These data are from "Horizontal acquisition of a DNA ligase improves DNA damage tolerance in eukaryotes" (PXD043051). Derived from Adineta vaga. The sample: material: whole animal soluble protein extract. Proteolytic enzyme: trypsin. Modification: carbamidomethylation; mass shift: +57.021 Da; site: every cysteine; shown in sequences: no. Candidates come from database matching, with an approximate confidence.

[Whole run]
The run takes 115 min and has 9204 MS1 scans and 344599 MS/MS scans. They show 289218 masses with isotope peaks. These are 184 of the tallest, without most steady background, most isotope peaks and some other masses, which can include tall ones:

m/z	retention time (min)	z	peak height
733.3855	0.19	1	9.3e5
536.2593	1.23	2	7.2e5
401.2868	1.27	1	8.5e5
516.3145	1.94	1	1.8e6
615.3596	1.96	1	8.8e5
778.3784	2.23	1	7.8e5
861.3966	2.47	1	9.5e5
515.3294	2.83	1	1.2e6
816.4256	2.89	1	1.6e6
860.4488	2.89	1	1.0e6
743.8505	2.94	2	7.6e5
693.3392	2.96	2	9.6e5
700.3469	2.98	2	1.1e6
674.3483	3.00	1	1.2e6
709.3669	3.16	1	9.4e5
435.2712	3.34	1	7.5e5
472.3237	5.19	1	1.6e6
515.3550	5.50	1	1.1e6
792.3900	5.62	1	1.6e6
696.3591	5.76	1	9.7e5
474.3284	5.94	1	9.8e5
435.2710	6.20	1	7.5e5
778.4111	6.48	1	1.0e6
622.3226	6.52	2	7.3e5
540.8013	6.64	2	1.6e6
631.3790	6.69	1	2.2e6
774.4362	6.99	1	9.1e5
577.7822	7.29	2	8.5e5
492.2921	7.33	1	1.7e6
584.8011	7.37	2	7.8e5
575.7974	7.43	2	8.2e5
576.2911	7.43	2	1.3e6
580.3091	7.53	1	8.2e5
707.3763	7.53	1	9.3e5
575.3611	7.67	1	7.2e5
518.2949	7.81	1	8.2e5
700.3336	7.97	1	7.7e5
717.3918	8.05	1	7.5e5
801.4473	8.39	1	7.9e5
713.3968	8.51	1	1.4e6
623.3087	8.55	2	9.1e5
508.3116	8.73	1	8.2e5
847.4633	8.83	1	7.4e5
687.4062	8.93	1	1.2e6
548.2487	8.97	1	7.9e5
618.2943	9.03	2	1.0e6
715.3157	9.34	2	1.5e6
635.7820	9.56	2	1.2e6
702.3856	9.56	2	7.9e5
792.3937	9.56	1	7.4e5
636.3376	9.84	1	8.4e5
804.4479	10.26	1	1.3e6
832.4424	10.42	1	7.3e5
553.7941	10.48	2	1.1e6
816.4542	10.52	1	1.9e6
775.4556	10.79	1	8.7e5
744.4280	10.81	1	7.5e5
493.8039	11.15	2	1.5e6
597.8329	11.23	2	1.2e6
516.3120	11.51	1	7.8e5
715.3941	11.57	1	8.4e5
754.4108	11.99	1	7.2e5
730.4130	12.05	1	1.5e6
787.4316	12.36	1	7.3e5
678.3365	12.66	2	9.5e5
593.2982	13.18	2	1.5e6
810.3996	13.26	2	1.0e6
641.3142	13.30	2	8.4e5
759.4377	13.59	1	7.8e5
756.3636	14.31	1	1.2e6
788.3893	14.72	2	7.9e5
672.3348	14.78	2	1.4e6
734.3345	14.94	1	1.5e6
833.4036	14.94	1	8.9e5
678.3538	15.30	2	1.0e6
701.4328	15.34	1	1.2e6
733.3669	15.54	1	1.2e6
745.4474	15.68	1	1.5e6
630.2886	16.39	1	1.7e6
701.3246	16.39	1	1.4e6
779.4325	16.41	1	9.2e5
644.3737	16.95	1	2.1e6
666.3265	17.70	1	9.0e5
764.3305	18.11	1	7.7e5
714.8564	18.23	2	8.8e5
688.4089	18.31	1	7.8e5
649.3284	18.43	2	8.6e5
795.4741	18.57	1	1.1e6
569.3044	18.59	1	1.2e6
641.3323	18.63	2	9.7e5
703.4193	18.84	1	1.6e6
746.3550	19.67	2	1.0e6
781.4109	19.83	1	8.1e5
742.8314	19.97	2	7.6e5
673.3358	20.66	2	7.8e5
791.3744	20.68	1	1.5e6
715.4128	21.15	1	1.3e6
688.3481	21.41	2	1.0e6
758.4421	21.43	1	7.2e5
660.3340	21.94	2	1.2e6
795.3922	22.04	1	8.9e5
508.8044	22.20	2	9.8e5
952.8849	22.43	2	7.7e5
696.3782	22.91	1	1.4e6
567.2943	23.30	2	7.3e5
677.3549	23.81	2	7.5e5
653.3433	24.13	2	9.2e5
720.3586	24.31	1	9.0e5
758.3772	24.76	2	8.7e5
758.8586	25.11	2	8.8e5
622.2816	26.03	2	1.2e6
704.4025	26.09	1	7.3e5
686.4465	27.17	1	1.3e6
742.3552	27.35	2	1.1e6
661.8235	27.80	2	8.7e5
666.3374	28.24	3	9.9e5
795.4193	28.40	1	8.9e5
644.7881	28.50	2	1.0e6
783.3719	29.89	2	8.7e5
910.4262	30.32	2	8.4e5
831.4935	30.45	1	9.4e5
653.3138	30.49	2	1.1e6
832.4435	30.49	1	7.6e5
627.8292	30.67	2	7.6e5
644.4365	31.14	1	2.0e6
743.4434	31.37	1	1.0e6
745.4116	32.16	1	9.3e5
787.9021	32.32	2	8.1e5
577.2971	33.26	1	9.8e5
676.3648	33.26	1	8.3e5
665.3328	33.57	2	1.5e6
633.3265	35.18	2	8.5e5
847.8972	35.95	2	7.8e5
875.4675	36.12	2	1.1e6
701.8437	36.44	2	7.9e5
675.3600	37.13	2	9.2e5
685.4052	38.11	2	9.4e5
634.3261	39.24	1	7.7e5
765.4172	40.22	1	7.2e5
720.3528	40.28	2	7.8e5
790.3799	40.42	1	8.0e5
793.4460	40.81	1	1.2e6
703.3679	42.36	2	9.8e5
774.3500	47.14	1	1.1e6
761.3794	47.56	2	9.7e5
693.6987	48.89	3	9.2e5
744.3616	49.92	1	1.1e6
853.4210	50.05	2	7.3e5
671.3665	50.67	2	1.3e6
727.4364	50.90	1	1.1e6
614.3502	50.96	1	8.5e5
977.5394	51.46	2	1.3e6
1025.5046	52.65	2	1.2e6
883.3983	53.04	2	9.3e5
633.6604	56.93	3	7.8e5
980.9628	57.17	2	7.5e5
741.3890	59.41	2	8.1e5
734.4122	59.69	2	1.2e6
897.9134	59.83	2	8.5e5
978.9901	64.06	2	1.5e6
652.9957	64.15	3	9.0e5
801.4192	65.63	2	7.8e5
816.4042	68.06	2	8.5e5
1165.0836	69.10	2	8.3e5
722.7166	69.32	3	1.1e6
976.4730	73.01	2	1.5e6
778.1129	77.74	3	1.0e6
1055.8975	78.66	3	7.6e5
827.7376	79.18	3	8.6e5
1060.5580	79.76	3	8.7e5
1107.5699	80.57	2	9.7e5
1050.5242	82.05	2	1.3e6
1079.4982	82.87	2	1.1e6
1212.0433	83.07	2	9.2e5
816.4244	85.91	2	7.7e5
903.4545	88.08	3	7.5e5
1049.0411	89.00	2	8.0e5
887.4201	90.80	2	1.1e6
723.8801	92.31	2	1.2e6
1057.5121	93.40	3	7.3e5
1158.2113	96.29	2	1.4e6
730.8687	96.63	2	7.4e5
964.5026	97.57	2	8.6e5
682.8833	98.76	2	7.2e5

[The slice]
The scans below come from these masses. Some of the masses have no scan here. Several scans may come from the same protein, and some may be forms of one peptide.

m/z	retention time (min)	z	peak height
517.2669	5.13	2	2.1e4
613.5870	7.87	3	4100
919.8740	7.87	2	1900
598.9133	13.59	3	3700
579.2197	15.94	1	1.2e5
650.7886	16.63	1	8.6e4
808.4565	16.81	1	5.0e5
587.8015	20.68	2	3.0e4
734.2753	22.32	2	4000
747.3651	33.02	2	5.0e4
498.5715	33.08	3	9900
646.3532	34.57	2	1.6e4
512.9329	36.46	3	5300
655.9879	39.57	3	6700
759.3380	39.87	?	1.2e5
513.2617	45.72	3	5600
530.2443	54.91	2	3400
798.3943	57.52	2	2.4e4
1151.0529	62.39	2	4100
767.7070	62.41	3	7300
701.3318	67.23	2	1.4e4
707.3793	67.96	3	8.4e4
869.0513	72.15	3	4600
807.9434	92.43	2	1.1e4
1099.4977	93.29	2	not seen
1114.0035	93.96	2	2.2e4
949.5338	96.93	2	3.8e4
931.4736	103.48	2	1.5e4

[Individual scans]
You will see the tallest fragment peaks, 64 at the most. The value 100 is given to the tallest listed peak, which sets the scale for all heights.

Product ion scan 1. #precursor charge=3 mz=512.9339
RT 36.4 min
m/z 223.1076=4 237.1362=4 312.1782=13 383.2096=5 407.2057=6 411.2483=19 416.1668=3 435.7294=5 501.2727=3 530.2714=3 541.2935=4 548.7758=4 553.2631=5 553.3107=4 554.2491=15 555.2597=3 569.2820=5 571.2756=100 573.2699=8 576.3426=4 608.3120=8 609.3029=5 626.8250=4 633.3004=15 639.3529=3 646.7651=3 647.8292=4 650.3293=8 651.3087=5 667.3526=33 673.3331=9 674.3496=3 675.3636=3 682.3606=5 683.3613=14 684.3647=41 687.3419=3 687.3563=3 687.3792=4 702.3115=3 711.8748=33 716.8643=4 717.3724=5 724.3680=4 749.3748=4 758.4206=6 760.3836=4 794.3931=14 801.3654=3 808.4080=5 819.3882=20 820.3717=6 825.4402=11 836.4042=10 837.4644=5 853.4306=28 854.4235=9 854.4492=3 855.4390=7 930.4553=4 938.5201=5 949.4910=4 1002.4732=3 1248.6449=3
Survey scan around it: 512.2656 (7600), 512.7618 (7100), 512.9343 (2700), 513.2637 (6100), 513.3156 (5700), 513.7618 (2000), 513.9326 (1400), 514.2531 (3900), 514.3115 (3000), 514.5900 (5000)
Ion assignments:
y2 +HR 312.1782
y3 +V 411.2483
y4 +C 571.2756
y5 +L 684.3647
y6^2+ +W 435.7294
y8^2+ +PE 548.7758
y9^2+ +R 626.8250
y10^2+ +I 683.3613
y11^2+ +G 711.8748
b6 667.3526
b7 +W 853.4306
y4-H2O 553.2631
y4-NH3 554.2491
y10-H2O^2+ 674.3496
b6-NH3 650.3293
b7-NH3 836.4042
b8-NH3 949.4910
b9-NH3^2+ 555.2597
b11-NH3^2+ 673.3331
a7 825.4402
int(VH) 237.1362
int(RPEW) 569.2820
Rank 1: NGIRPEWLCVHR [99%]

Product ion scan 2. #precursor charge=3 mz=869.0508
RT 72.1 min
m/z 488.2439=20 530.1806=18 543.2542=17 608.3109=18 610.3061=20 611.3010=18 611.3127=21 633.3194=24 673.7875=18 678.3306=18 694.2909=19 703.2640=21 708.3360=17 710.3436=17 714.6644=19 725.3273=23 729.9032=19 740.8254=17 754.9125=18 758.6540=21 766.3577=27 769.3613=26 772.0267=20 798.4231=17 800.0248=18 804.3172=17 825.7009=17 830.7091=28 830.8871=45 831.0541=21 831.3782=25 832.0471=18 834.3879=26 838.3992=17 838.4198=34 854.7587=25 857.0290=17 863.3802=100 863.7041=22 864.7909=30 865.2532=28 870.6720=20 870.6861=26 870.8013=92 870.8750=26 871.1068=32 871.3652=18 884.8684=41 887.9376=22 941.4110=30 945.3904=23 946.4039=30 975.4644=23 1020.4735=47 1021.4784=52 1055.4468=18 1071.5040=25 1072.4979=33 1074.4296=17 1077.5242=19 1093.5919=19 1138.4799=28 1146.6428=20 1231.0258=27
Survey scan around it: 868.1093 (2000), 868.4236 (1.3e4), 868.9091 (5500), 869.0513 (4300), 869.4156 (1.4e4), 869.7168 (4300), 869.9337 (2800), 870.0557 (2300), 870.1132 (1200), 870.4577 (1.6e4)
Ion assignments:
y4 610.3061
y5 +D 725.3273
y6 +I 838.3992
y7 +H 975.4644
y7^2+ 488.2439
y11^2+ 766.3577
y12^2+ +E 830.8871
y15^2+ +HEI 1020.4735
y19^3+ 830.7091
b6 703.2640
b8 +EI 945.3904
b9 +E 1074.4296
b17^2+ 1055.4468
y8-H2O^2+ 543.2542
precursor-NH3^3+ 863.3802
Rank 1: DGEYTHEIENWQQHIDNYWK [90%]

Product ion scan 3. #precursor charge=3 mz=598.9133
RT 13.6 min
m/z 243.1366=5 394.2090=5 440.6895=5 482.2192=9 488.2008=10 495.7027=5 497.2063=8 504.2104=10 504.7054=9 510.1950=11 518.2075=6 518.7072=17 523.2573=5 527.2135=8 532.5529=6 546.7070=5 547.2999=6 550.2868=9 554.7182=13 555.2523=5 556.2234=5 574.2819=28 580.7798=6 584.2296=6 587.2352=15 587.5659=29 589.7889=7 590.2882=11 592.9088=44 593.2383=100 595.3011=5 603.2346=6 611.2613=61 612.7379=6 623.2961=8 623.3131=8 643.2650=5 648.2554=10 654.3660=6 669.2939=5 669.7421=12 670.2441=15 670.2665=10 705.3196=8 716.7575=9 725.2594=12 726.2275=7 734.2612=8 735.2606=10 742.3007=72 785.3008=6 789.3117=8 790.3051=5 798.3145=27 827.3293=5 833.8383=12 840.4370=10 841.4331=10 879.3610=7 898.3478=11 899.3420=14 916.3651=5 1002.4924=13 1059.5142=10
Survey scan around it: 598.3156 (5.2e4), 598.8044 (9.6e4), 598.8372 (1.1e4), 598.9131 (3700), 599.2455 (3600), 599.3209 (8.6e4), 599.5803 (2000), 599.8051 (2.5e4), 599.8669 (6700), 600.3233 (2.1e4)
Ion assignments:
y3 +FCR 482.2192
y4 +E 611.2613
y5 +M 742.3007
y6 +H 879.3610
y7^2+ +N 497.2063
y8^2+ +D 554.7182
y10^2+ +DD 669.7421
y11^2+ +E 734.2612
y12^2+ +K 798.3145
y13^2+ +A 833.8383
y13^3+ 556.2234
b8 916.3651
b9^2+ +H 527.2135
y7-H2O^2+ 488.2008
y11-H2O^2+ 725.2594
y12-H2O^2+ 789.3117
b6-NH3 670.2665
b7-NH3 785.3008
b8-H2O 898.3478
b8-NH3 899.3420
b9-H2O^2+ 518.2075
b9-NH3^2+ 518.7072
b11-H2O^2+ 648.2554
precursor-H2O^3+ 592.9088
precursor-NH3^3+ 593.2383
y10^2+ isotope 670.2441
Rank 1: QAKEDDDNHMEFCR [99%]
Probably co-isolated: HGPSLMPGGSEK (2+, m/z 598.79): y6 574.2819, b6 623.2961, y7 705.3196, y10 1002.4924, y11 1059.5142

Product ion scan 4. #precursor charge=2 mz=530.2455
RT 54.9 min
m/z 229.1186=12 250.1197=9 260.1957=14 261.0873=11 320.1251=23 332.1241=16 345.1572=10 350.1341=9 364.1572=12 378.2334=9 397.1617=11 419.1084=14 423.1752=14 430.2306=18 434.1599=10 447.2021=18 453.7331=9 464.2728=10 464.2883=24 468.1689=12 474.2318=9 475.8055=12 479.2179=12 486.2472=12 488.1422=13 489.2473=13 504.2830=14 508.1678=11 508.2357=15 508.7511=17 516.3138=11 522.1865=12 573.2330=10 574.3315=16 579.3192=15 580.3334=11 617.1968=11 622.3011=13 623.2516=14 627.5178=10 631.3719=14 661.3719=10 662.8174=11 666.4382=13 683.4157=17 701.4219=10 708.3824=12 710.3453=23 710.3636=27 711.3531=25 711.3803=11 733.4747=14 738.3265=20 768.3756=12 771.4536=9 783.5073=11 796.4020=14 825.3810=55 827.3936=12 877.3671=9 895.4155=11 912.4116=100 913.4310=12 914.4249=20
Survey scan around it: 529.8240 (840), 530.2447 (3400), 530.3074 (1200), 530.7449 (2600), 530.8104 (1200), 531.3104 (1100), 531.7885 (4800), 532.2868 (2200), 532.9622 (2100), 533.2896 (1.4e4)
Ion assignments:
y2 +LK 260.1957
y4 +GF 464.2883
y5 +D 579.3192
y6 +M 710.3453
y7 +D 825.3810
y8 +S 912.4116
b3 +FSD 350.1341
b3-H2O 332.1241
int(DGF) 320.1251
Rank 1: FSDMDGFLK [99%]

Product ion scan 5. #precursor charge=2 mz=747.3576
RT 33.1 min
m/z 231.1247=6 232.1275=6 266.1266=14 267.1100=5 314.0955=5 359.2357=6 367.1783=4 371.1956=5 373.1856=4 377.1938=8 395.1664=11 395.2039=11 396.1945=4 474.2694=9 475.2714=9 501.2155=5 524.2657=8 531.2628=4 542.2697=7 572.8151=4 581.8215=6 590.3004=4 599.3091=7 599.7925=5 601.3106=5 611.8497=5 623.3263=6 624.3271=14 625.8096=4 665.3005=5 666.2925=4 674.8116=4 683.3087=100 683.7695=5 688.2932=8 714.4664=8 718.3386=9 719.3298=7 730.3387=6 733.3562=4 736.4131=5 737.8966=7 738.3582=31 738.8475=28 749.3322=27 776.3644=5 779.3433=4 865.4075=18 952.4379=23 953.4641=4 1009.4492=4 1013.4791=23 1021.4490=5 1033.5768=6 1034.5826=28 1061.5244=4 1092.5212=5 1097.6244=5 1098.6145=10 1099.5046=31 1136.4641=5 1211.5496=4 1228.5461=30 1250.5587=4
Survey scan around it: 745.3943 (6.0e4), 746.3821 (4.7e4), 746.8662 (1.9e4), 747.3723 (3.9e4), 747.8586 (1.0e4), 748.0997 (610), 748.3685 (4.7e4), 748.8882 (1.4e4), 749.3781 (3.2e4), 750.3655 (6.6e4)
Ion assignments:
y3 +AIR 359.2357
y4 +D 474.2694
y6 +ED 718.3386
y7 +F 865.4075
y8 +S 952.4379
y9 +F 1099.5046
y10 +E 1228.5461
y11^2+ +H 683.3087
b3 +KHE 395.2039
b4 +F 542.2697
b6 +SF 776.3644
b3-H2O 377.1938
b4-H2O 524.2657
precursor-H2O^2+ 738.3582
precursor-NH3^2+ 738.8475
int(HE) 267.1100
Rank 1: KHEFSFEDDAIR [99%]

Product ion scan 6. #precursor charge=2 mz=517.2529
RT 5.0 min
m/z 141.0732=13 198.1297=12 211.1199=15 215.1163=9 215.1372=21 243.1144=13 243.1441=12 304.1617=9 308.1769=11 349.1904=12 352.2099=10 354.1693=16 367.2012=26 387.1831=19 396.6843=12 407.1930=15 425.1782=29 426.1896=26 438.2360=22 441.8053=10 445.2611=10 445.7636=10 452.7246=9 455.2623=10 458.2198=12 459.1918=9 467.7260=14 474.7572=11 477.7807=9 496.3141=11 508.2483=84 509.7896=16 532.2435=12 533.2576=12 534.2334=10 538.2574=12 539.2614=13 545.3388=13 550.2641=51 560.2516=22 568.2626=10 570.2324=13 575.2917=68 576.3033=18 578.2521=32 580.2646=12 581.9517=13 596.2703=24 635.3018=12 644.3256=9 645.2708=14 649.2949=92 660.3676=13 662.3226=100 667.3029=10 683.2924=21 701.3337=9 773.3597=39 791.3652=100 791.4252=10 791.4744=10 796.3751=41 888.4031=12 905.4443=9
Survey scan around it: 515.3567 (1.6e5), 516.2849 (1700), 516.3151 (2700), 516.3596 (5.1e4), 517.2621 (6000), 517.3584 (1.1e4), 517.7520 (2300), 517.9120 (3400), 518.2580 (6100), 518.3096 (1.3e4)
Ion assignments:
y3 +YGK 367.2012
y4 +A 438.2360
y5 +H 575.2917
y6 +S 662.3226
y7 +E 791.3652
y8^2+ +L 452.7246
b5 596.2703
b6 +A 667.3029
y6-H2O 644.3256
y7-H2O 773.3597
y7-H2O^2+ 387.1831
b3-H2O 354.1693
b5-H2O 578.2521
b6-H2O 649.2949
a2 215.1372
precursor-H2O^2+ 508.2483
int(ESHA) 425.1782
Rank 1: ELESHAYGK [95%]

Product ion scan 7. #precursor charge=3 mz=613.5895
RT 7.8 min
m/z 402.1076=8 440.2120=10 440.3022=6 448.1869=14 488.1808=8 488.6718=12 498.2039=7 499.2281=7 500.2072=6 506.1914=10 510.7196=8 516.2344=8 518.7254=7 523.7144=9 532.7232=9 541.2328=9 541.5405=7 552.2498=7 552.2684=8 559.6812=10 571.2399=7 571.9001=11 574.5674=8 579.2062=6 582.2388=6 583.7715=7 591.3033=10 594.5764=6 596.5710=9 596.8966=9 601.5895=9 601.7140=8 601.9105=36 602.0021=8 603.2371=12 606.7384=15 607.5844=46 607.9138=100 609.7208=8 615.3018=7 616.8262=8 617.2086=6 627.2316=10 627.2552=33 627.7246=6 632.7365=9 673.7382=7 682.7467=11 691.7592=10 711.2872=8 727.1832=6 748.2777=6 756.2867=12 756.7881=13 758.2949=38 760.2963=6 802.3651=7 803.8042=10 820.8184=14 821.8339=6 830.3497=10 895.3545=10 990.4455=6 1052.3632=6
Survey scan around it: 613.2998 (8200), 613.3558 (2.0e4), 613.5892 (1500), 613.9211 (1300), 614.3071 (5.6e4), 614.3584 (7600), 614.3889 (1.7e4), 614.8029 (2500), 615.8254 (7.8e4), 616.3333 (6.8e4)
Ion assignments:
y3 +YCR 498.2039
y4 +E 627.2552
y5 +M 758.2949
y6 +H 895.3545
y6^2+ 448.1869
y9^2+ +EDN 627.2316
y10^2+ +E 691.7592
y11^2+ +E 756.2867
b7 830.3497
b9^2+ +NH 541.2328
y10-H2O^2+ 682.7467
b4-NH3 440.2120
b9-NH3^2+ 532.7232
precursor-H2O^3+ 607.5844
precursor-NH3^3+ 607.9138
y11^2+ isotope 756.7881
Rank 1: QAKEEEDNHMEYCR [99%]

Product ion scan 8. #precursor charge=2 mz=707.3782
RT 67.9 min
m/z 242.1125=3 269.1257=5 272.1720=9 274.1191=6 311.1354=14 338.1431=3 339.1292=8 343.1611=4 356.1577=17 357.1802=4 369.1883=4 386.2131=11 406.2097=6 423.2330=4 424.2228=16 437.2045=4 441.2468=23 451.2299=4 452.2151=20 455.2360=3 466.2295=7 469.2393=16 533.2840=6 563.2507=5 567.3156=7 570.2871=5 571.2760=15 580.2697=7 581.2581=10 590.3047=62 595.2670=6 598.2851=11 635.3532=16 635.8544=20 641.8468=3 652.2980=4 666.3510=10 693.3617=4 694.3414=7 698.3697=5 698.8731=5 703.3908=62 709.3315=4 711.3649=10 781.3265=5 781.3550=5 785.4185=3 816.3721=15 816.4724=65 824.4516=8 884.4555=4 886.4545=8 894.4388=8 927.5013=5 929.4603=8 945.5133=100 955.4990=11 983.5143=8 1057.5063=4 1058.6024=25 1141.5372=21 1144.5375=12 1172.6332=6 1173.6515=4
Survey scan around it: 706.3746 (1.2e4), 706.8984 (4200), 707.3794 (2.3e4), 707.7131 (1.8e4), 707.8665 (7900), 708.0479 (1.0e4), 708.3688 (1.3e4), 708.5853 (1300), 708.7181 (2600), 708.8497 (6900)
Ion assignments:
y2 +PR 272.1720
y3 +N 386.2131
y4 +F 533.2840
y5 +G 590.3047
y6 +L 703.3908
y7 +I 816.4724
y8 +E 945.5133
y9 +I 1058.6024
y10 +N 1172.6332
y11^2+ +P 635.3532
b3 +SGP 242.1125
b4 +N 356.1577
b5 +I 469.2393
b6 +E 598.2851
b7 +I 711.3649
b8 +L 824.4516
y3-NH3 369.1883
y8-H2O 927.5013
b4-H2O 338.1431
b4-NH3 339.1292
b5-H2O 451.2299
b5-NH3 452.2151
b6-H2O 580.2697
b6-NH3 581.2581
b7-H2O 693.3617
b7-NH3 694.3414
a5 441.2468
a6 570.2871
precursor-H2O^2+ 698.3697
precursor-NH3^2+ 698.8731
int(GPN) 269.1257
int(PNIEI) 567.3156
y11^2+ isotope 635.8544
Rank 1: SGPNIEILGFNPR [99%]

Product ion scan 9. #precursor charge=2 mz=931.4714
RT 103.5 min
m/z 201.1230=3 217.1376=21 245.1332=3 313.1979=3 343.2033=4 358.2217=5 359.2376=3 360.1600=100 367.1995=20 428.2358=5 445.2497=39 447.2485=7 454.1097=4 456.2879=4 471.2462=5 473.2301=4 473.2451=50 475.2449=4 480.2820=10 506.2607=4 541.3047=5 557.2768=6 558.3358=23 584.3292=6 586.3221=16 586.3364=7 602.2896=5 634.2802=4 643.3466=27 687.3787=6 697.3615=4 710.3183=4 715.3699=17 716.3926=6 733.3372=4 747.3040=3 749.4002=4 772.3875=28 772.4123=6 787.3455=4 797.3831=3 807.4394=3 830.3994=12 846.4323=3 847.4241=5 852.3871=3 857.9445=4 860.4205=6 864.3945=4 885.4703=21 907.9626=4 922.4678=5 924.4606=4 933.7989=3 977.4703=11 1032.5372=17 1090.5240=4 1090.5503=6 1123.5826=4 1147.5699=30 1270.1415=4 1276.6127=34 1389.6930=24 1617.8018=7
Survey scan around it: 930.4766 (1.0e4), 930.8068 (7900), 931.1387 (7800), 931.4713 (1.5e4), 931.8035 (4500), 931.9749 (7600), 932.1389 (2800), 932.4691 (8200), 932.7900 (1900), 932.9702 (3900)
Ion assignments:
y3 +GYK 367.1995
y4 +L 480.2820
y5 +Y 643.3466
y6 +E 772.3875
y7 +L 885.4703
y8 +F 1032.5372
y9 +D 1147.5699
y10 +E 1276.6127
y11 +L 1389.6930
y13 +DI 1617.8018
b2 +ML 245.1332
b3 +D 360.1600
b4 +I 473.2451
b5 +L 586.3221
b6 +E 715.3699
b7 +D 830.3994
b8 +F 977.4703
b9 +L 1090.5503
b6-H2O 697.3615
a2 217.1376
a4 445.2497
a5 558.3358
a6 687.3787
precursor-H2O^2+ 922.4678
int(DILE) 471.2462
Rank 1: MLDILEDFLEYLGYK [99%]

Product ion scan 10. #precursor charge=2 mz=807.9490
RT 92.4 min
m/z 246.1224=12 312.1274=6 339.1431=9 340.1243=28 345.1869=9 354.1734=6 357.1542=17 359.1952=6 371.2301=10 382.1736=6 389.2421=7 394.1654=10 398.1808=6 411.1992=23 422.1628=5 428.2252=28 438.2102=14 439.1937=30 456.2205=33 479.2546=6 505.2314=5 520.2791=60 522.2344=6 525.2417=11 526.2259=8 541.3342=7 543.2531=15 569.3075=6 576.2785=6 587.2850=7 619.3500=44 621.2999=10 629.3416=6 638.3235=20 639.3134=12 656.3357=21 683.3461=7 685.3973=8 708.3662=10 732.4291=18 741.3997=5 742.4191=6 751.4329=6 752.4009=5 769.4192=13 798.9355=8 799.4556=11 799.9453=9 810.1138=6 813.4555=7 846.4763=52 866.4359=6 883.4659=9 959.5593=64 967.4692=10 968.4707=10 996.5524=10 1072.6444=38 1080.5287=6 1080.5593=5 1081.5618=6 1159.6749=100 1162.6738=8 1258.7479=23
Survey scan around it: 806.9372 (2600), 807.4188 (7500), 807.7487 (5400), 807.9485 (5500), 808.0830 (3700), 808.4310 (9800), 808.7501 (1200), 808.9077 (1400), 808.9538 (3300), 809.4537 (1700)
Ion assignments:
y3 +ELK 389.2421
y4 +M 520.2791
y5 +V 619.3500
y6 +I 732.4291
y7 +N 846.4763
y8 +L 959.5593
y9 +L 1072.6444
y10 +S 1159.6749
y11 +V 1258.7479
b5 357.1542
b6 +V 456.2205
b7 +S 543.2531
b8 +L 656.3357
b9 +L 769.4192
b10 +N 883.4659
b11 +I 996.5524
y3-H2O 371.2301
y12-NH3^2+ 685.3973
y14-NH3^2+ 742.4191
b5-H2O 339.1431
b5-NH3 340.1243
b6-H2O 438.2102
b6-NH3 439.1937
b7-H2O 525.2417
b7-NH3 526.2259
b8-H2O 638.3235
b8-NH3 639.3134
b9-NH3 752.4009
b10-NH3 866.4359
a6 428.2252
precursor-H2O^2+ 798.9355
Rank 1: GGGGQVSLLNIVMELK [99%]

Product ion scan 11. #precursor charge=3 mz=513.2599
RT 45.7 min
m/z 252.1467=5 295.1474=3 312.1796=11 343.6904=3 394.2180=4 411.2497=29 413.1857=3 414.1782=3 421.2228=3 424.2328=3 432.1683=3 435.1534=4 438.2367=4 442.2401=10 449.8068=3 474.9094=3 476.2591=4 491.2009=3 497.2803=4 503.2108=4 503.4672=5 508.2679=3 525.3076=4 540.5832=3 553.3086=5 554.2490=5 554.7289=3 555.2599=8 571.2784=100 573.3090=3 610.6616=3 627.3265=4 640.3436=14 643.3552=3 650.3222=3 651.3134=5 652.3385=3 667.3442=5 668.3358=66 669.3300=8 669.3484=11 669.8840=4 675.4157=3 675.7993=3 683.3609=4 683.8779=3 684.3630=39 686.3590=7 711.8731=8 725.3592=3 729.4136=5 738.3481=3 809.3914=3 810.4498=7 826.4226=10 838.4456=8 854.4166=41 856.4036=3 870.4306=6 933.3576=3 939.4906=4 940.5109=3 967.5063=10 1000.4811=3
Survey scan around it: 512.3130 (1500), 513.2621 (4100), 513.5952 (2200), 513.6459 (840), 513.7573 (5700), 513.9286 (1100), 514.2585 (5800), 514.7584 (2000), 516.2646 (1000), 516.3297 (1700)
Relative to scan 1, this peptide measures about 0.98 Da heavier. Shared peaks include that scan's y2, y3, y4, y5, y10^2+ and y11^2+. Shifted by that mass: that scan's b6 to 668.3358, b7 to 854.4166.
Ion assignments:
y2 +HR 312.1796
y3 +V 411.2497
y4 +C 571.2784
y5 +L 684.3630
y6 +W 870.4306
y10^2+ 683.3609
y11^2+ +G 711.8731
b4 442.2401
b6 +PE 668.3358
b7 +W 854.4166
b8 +L 967.5063
y2-NH3 295.1474
y3-NH3 394.2180
y4-NH3 554.2490
y5-NH3 667.3442
b4-H2O 424.2328
b6-H2O 650.3222
b6-NH3 651.3134
b9-H2O^2+ 555.2599
a6 640.3436
a7 826.4226
int(PEW) 413.1857
Rank 1: N(+0.98)GIRPEWLCVHR [99%]

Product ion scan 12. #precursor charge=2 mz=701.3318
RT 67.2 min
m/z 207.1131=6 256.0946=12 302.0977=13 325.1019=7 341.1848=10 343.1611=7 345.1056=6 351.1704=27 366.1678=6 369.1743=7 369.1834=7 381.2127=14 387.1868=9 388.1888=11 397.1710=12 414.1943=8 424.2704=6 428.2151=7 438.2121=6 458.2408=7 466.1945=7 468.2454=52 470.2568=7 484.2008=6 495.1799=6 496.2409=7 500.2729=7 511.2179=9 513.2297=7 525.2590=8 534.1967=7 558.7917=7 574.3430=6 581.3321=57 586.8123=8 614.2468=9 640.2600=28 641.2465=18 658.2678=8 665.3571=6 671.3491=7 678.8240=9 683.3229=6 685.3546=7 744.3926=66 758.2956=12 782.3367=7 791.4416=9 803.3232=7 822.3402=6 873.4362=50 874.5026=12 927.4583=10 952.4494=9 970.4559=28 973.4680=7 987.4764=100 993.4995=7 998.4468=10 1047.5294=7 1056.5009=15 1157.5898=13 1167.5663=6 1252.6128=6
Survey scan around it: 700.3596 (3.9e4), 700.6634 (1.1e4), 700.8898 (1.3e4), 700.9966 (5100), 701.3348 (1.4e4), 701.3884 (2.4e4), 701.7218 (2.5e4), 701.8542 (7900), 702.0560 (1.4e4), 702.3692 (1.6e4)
Ion assignments:
y3 +SFK 381.2127
y4 +S 468.2454
y5 +L 581.3321
y6 +Y 744.3926
y7 +E 873.4362
y8 +N 987.4764
y10 +GL 1157.5898
b3 +EDG 302.0977
b6 +LNE 658.2678
y7-H2O^2+ 428.2151
y8-NH3 970.4559
b4-H2O 397.1710
b5-H2O 511.2179
b6-H2O 640.2600
b6-NH3 641.2465
b7-H2O 803.3232
Rank 1: EDGLNEYLSSFK [99%]

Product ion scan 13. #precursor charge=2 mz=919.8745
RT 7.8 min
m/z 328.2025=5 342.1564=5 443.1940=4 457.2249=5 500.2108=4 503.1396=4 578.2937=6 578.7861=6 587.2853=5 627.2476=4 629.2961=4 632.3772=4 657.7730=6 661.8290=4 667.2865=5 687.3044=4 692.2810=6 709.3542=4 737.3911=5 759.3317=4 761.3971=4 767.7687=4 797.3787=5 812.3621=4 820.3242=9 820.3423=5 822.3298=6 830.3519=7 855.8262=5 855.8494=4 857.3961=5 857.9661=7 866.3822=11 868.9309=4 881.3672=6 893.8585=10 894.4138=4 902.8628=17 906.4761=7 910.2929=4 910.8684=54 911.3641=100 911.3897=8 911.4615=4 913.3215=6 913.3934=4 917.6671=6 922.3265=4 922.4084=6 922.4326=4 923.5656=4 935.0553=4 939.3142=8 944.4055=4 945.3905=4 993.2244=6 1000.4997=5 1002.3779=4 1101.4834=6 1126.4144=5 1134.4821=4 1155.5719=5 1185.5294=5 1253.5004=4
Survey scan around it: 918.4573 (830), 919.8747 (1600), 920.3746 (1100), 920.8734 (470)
Ion assignments:
y4 627.2476
y12^2+ 820.3242
y13^2+ +A 855.8494
b3 +QAK 328.2025
b7 830.3519
b8 +N 944.4055
precursor-H2O^2+ 910.8684
precursor-NH3^2+ 911.3641
Rank 1: QAKEEEDNHMEYCR [90%]

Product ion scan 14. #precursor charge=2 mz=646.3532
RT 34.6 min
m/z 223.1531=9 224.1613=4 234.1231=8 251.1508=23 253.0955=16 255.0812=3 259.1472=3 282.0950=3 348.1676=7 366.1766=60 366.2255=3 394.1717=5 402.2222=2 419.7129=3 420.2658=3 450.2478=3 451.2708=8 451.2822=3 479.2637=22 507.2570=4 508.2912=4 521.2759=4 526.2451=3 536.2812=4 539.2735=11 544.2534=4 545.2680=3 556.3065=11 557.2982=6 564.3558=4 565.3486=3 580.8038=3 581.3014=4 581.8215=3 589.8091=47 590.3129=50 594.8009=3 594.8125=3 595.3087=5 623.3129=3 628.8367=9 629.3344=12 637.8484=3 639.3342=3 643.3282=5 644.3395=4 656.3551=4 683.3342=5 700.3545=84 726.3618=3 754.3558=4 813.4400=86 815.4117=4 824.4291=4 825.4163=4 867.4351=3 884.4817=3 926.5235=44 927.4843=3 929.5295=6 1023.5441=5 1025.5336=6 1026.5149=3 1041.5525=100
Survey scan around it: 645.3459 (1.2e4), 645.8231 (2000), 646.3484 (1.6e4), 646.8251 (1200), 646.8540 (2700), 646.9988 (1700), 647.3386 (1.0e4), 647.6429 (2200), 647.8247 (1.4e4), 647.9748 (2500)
Ion assignments:
y4 556.3065
y5 +S 643.3282
y6 +G 700.3545
y7 +L 813.4400
y8 +I 926.5235
y9 +D 1041.5525
y9^2+ 521.2759
y10^2+ +H 589.8091
b2 +LH 251.1508
b3 +D 366.1766
b4 +I 479.2637
y3-NH3 402.2222
y4-NH3 539.2735
y6-NH3 683.3342
y9-H2O 1023.5441
y10-H2O^2+ 580.8038
y10-NH3^2+ 581.3014
b3-H2O 348.1676
a2 223.1531
int(HD) 253.0955
y10^2+ isotope 590.3129
Rank 1: LHDILGSHMLR [99%]

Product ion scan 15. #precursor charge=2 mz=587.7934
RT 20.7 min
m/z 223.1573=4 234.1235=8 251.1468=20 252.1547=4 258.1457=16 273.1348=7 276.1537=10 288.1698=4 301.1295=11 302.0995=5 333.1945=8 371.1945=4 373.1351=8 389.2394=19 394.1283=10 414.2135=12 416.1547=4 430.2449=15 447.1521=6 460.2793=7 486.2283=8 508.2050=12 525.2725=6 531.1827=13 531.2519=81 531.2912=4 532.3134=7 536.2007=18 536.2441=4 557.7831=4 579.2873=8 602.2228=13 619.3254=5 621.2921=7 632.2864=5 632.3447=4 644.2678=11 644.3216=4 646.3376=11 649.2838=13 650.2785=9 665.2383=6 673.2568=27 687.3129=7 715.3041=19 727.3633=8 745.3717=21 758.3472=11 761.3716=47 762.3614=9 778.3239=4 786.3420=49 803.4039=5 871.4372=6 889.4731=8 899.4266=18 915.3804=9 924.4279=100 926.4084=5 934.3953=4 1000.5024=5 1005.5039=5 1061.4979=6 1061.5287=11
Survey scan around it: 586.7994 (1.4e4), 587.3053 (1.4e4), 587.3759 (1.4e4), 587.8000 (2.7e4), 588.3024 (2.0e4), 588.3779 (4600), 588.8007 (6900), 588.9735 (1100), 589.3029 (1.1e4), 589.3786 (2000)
Ion assignments:
y2 +EK 276.1537
y3 +I 389.2394
y4 +A 460.2793
y6 +DA 646.3376
y7 +D 761.3716
y8 +Y 924.4279
y9 +H 1061.4979
y9^2+ 531.2519
b2 +IH 251.1468
b3 +Y 414.2135
b5 +DD 644.2678
b6 +A 715.3041
b7 +A 786.3420
b8 +I 899.4266
y2-H2O 258.1457
a2 223.1573
a6 687.3129
a7 758.3472
a8 871.4372
precursor-NH3^2+ 579.2873
int(HY-CO) 273.1348
int(HY) 301.1295
int(DDA) 302.0995
int(DAAI) 371.1945
int(DDAA) 373.1351
int(HYD) 416.1547
int(HYDD) 531.1827
Rank 1: IHYDDAAIEK [99%]

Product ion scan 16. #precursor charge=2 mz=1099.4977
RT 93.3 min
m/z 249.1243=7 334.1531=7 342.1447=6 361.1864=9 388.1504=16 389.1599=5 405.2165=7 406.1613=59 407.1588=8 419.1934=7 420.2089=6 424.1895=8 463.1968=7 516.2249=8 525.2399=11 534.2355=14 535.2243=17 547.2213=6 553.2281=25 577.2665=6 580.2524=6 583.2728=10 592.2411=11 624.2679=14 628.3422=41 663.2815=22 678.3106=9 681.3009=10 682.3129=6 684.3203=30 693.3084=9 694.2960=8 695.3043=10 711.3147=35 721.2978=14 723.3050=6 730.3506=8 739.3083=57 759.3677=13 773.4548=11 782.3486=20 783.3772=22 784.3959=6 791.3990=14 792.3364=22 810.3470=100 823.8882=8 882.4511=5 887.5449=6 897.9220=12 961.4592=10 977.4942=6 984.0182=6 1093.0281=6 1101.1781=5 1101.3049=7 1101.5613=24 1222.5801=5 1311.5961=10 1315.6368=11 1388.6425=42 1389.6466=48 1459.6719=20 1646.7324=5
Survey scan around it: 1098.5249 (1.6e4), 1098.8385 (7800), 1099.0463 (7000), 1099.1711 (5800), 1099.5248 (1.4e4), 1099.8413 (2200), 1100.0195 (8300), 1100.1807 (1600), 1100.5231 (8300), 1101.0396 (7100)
Ion assignments:
y4 420.2089
y5 +Y 583.2728
y6 +T 684.3203
y8 +VV 882.4511
y12 1388.6425
y13 +A 1459.6719
b3 +EFE 406.1613
b4 +F 553.2281
b5 +W 739.3083
b6 +A 810.3470
b3-H2O 388.1504
b4-H2O 535.2243
b5-H2O 721.2978
b6-H2O 792.3364
a2 249.1243
a5 711.3147
a6 782.3486
int(FW) 334.1531
int(FEF) 424.1895
int(EFW) 463.1968
int(EFWA) 534.2355
y12 isotope 1389.6466
Rank 1: EFEFWAPDMYVVTYTGDK [99%]

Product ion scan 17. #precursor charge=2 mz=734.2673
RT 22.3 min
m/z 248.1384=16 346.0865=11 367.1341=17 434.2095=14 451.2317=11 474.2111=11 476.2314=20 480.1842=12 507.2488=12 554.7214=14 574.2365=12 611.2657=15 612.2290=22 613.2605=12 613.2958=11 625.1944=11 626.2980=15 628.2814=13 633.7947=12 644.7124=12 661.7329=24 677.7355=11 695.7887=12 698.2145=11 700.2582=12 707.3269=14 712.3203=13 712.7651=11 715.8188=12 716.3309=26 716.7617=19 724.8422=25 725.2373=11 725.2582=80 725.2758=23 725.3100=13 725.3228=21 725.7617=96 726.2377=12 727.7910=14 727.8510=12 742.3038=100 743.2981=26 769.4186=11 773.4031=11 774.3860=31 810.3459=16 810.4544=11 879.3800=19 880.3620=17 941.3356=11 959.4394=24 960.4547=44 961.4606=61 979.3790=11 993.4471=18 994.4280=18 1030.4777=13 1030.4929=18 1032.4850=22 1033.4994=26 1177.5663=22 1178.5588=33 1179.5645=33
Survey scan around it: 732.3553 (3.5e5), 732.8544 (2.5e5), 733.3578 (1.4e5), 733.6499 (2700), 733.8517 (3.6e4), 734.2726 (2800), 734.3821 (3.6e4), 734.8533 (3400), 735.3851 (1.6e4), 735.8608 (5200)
Relative to scan 3, the neutral mass is about 327.20 Da lighter. Shared peaks include scan 3's y4, y5 and y8^2+.
Ion assignments:
y4 611.2657
y5 +M 742.3038
y8^2+ +DNH 554.7214
y9^2+ +D 612.2290
b6 726.2377
y5-NH3 725.2758
precursor-H2O^2+ 725.2582
precursor-NH3^2+ 725.7617
Rank 1: EDDDNHMEFCR [70%]

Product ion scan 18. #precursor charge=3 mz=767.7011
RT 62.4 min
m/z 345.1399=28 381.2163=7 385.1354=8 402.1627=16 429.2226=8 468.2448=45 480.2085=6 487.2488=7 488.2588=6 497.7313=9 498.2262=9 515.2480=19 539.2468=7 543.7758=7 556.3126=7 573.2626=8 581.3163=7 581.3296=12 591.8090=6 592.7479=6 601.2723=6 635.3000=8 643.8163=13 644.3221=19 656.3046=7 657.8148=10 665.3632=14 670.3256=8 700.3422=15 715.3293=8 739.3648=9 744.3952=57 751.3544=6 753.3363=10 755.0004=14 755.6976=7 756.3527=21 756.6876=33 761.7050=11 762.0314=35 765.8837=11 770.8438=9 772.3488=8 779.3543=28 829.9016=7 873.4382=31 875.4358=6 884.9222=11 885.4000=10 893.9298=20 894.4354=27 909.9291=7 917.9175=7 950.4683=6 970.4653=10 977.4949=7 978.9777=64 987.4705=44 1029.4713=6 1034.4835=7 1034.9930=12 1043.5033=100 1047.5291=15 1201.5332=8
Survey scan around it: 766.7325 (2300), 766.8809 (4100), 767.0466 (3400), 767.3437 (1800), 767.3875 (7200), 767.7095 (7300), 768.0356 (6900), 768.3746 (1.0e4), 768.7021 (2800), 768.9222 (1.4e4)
Against scan 12, the neutral mass is about 899.43 Da heavier. The peaks in common include that scan's y3, y4, y5, y6, y7 and y8. Shifted by that mass: scan 12's b3 to 1201.5332 (b11 here).
Ion assignments:
y3 +SFK 381.2163
y4 +S 468.2448
y5 +L 581.3296
y6 +Y 744.3952
y7 +E 873.4382
y8 +N 987.4705
y14^2+ 829.9016
y15^2+ +Q 893.9298
y16^2+ +I 950.4683
y17^2+ +G 978.9777
y18^2+ +E 1043.5033
b3 +SQE 345.1399
b4 +G 402.1627
b5 +I 515.2480
b7 +QE 772.3488
b9 +KE 1029.4713
b11 +DG 1201.5332
b11^2+ 601.2723
b12^2+ +L 657.8148
b14^2+ +NE 779.3543
y8-NH3 970.4653
y15-H2O^2+ 884.9222
y18-H2O^2+ 1034.4835
y18-NH3^2+ 1034.9930
b4-NH3 385.1354
b5-NH3 498.2262
b14-NH3^2+ 770.8438
a5 487.2488
precursor-H2O^3+ 761.7050
precursor-NH3^3+ 762.0314
y15^2+ isotope 894.4354
Rank 1: SQEGIQEKEDGLNEYLSSFK [99%]

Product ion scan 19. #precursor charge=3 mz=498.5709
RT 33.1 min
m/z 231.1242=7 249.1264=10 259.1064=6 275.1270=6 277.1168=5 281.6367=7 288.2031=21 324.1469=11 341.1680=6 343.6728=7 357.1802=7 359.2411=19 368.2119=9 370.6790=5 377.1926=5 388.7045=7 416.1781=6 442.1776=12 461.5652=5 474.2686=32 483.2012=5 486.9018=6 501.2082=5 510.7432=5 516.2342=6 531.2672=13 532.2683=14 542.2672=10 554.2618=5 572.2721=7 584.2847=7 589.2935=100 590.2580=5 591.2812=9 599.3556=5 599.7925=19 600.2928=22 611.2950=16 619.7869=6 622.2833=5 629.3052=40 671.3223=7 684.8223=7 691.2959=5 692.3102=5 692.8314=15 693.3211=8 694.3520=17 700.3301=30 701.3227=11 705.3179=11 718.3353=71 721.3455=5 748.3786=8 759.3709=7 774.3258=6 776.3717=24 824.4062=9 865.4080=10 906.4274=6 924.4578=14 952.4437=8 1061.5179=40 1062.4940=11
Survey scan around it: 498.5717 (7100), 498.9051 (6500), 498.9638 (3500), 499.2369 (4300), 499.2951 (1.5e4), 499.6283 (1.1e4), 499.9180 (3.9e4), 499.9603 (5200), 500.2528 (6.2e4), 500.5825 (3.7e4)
Same neutral mass as scan 5, at another charge and at about the same time. Shared peaks include scan 5's b4, b6, y3, y4, y6, y7 and y8.
Ion assignments:
y2 +IR 288.2031
y3 +A 359.2411
y4 +D 474.2686
y5 +D 589.2935
y6 +E 718.3353
y7 +F 865.4080
y8 +S 952.4437
b4 542.2672
b5 +S 629.3052
b6 +F 776.3717
y5-NH3 572.2721
y6-H2O 700.3301
b3-H2O 377.1926
b5-H2O 611.2950
a6 748.3786
int(EF-H2O) 259.1064
int(EF) 277.1168
int(HEFS) 501.2082
Rank 1: KHEFSFEDDAIR [99%]

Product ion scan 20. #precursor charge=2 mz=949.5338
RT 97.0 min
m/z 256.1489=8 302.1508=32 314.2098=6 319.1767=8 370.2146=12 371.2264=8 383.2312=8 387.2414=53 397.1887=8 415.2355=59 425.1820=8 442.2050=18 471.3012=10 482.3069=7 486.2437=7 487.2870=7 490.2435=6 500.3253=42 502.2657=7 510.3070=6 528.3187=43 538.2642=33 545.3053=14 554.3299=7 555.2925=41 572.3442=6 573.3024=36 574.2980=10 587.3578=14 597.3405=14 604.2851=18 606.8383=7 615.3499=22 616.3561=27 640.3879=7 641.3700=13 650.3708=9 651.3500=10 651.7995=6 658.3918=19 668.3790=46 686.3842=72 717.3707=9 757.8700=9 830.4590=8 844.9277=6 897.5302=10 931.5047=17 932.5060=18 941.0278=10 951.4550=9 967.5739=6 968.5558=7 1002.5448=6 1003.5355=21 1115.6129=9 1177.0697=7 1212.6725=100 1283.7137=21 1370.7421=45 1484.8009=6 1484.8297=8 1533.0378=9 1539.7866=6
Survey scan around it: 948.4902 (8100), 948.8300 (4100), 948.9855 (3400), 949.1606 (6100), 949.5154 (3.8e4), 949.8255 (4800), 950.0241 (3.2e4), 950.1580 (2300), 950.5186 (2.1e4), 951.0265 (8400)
Ion assignments:
y3 +WER 490.2435
y4 +N 604.2851
y5 +I 717.3707
y6 +I 830.4590
y7 +T 931.5047
y8 +A 1002.5448
y9 +L 1115.6129
y10 +P 1212.6725
y10^2+ 606.8383
y11 +A 1283.7137
y12 +S 1370.7421
b3 +GPF 302.1508
b4 +L 415.2355
b5 +I 528.3187
b6 +S 615.3499
b7 +A 686.3842
b10 +PLA 967.5739
b5-H2O 510.3070
b6-H2O 597.3405
b7-H2O 668.3790
a4 387.2414
a5 500.3253
a6 587.3578
a7 658.3918
precursor-NH3^2+ 941.0278
int(LIS) 314.2098
int(PLAT) 383.2312
int(PFLI) 471.3012
y7 isotope 932.5060
Rank 1: GPFLISAPLATIINWER [98%]

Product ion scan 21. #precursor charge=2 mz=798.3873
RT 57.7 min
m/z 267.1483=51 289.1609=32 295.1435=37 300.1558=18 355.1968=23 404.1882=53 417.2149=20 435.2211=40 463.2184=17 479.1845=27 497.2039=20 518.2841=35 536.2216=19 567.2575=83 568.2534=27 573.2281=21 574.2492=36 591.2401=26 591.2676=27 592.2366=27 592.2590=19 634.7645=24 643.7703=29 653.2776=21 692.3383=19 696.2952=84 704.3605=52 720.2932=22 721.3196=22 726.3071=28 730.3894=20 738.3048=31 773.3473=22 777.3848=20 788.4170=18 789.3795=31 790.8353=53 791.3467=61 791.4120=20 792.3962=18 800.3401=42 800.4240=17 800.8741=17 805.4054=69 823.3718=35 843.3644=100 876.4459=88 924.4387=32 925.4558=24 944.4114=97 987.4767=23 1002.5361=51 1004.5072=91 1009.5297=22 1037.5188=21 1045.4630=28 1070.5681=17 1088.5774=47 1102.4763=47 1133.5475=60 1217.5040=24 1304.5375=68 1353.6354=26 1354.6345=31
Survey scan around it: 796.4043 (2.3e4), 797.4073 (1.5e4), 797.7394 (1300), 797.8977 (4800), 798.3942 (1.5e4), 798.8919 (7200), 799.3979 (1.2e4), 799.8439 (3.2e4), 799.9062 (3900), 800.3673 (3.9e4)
Ion assignments:
y4 518.2841
y5 +W 704.3605
y6 +T 805.4054
y7 +A 876.4459
y8 +Q 1004.5072
y9 +E 1133.5475
y11 +GY 1353.6354
b3 +ELG 300.1558
b4 +Y 463.2184
b5 +E 592.2590
b7 +QA 791.3467
y8-NH3 987.4767
b5-H2O 574.2492
b7-H2O 773.3473
a4 435.2211
precursor-H2O^2+ 789.3795
y11 isotope 1354.6345
Rank 1: ELGYEQATWELEK [99%]

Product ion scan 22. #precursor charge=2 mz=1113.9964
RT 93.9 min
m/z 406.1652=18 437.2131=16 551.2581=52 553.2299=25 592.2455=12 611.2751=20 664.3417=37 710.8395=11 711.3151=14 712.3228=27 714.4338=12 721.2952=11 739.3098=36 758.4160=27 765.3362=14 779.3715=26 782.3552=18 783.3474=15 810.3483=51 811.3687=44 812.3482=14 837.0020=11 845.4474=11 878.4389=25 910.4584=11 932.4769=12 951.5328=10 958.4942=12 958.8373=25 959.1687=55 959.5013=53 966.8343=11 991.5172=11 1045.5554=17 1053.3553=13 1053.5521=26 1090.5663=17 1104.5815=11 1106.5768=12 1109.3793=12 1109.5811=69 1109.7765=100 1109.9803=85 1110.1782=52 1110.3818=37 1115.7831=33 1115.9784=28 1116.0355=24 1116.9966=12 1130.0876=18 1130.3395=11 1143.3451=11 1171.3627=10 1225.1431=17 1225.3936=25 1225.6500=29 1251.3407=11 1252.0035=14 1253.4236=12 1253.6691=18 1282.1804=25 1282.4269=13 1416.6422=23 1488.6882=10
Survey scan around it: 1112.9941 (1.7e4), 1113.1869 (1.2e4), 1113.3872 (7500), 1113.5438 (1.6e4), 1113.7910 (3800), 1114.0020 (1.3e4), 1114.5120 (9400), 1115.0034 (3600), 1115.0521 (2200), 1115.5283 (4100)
Ion assignments:
y5 611.2751
y6 +T 712.3228
y8 +VV 910.4584
y12 1416.6422
b3 +EFE 406.1652
b4 +F 553.2299
b5 +W 739.3098
b6 +A 810.3483
b5-H2O 721.2952
a5 711.3151
a6 782.3552
Rank 1: EFEFWAPDMYVVTYTGDR via the M+1 peak [70%]

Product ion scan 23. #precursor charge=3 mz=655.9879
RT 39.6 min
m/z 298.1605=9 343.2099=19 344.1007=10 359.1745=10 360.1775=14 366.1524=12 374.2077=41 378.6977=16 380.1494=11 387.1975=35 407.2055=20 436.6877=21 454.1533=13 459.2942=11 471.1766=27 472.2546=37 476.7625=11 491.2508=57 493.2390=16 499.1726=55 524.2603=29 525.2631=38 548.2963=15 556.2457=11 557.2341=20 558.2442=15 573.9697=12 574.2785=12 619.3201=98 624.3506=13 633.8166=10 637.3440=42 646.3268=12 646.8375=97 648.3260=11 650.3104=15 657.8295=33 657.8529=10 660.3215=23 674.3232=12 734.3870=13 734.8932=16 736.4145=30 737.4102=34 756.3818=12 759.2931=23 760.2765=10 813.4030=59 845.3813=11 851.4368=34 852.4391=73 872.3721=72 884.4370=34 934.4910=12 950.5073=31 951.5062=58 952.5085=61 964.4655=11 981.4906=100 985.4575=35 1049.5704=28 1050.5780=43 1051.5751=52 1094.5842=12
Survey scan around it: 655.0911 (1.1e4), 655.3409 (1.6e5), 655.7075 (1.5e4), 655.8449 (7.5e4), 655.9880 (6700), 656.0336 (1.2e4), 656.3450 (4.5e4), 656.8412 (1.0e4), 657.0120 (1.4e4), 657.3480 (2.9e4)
Ion assignments:
y3 +APR 343.2099
y4 +E 472.2546
y5 +F 619.3201
y6 +H 756.3818
y6^2+ 378.6977
y7 +G 813.4030
y7^2+ 407.2055
y8 +A 884.4370
y9 +P 981.4906
y9^2+ 491.2508
y10 +L 1094.5842
y13^2+ +PYL 734.3870
b4 499.1726
b6 +PY 759.2931
b6^2+ 380.1494
b7 +L 872.3721
b7^2+ 436.6877
b8 +L 985.4575
b8^2+ 493.2390
b12^2+ 674.3232
y9-NH3 964.4655
y15-NH3^2+ 851.4368
b3-H2O 344.1007
a4 471.1766
precursor-NH3^3+ 650.3104
int(PYL) 374.2077
y13^2+ isotope 734.8932
Rank 1: CSNHPYLLPAGHFEAPR [99%]
Probably co-isolated: QMVVDVIHPDR (2+, m/z 654.84): b3 359.1745, y3 387.1975, y4 524.2603, y5 637.3440, y6 736.4145, y8 950.5073

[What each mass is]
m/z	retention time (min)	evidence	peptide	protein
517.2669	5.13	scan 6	ELESHAYGK	Uncharacterized protein (A0A814WUR1)
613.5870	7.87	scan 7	QAKEEEDNHMEYCR	a variant or close relative of Uncharacterized protein (A0A814WUR1)
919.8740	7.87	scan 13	QAKEEEDNHMEYCR	a variant or close relative of Uncharacterized protein (A0A814WUR1)
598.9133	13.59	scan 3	QAKEDDDNHMEFCR	Uncharacterized protein (A0A814WUR1)
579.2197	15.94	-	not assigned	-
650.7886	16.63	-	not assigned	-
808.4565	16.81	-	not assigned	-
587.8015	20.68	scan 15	IHYDDAAIEK	Uncharacterized protein (A0A814WUR1)
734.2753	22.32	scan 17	EDDDNHMEFCR (uncertain)	Uncharacterized protein (A0A814WUR1), if the peptide is right
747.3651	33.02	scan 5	KHEFSFEDDAIR	Uncharacterized protein (A0A814WUR1)
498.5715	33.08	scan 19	KHEFSFEDDAIR	Uncharacterized protein (A0A814WUR1)
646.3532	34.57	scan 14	LHDILGSHMLR	Uncharacterized protein (A0A814WUR1)
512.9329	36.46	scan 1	NGIRPEWLCVHR	a variant or close relative of Uncharacterized protein (A0A814WUR1)
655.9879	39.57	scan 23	CSNHPYLLPAGHFEAPR	a variant or close relative of Uncharacterized protein (A0A814WUR1)
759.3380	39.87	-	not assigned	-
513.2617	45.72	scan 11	N(+0.98)GIRPEWLCVHR	a variant or close relative of Uncharacterized protein (A0A814WUR1)
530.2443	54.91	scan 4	FSDMDGFLK	Uncharacterized protein (A0A814WUR1)
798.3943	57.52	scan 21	ELGYEQATWELEK	Uncharacterized protein (A0A814WUR1)
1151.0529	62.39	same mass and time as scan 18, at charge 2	SQEGIQEKEDGLNEYLSSFK	Uncharacterized protein (A0A814WUR1)
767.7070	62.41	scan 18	SQEGIQEKEDGLNEYLSSFK	Uncharacterized protein (A0A814WUR1)
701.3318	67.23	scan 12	EDGLNEYLSSFK	Uncharacterized protein (A0A814WUR1)
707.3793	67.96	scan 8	SGPNIEILGFNPR	Uncharacterized protein (A0A814WUR1)
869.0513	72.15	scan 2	DGEYTHEIENWQQHIDNYWK	Uncharacterized protein (A0A814WUR1)
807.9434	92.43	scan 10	GGGGQVSLLNIVMELK	Uncharacterized protein (A0A814WUR1)
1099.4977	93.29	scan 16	EFEFWAPDMYVVTYTGDK	a variant or close relative of Uncharacterized protein (A0A814WUR1)
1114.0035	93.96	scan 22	EFEFWAPDMYVVTYTGDR via the M+1 peak (uncertain)	Uncharacterized protein (A0A814WUR1), if the peptide is right
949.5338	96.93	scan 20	GPFLISAPLATIINWER	Uncharacterized protein (A0A814WUR1)
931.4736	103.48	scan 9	MLDILEDFLEYLGYK	Uncharacterized protein (A0A814WUR1)

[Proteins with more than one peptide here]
- Scans 1, 2, 3, 4, 5, 6, 7, 8, 9, 10, 11, 12, 13, 14, 15, 16, 18, 19, 20, 21 and 23: 18 peptides of Uncharacterized protein (XAT740_LOCUS23984, A0A814WUR1, Adineta ricciae) or of its close relatives. Scans 17 and 22 may belong here too.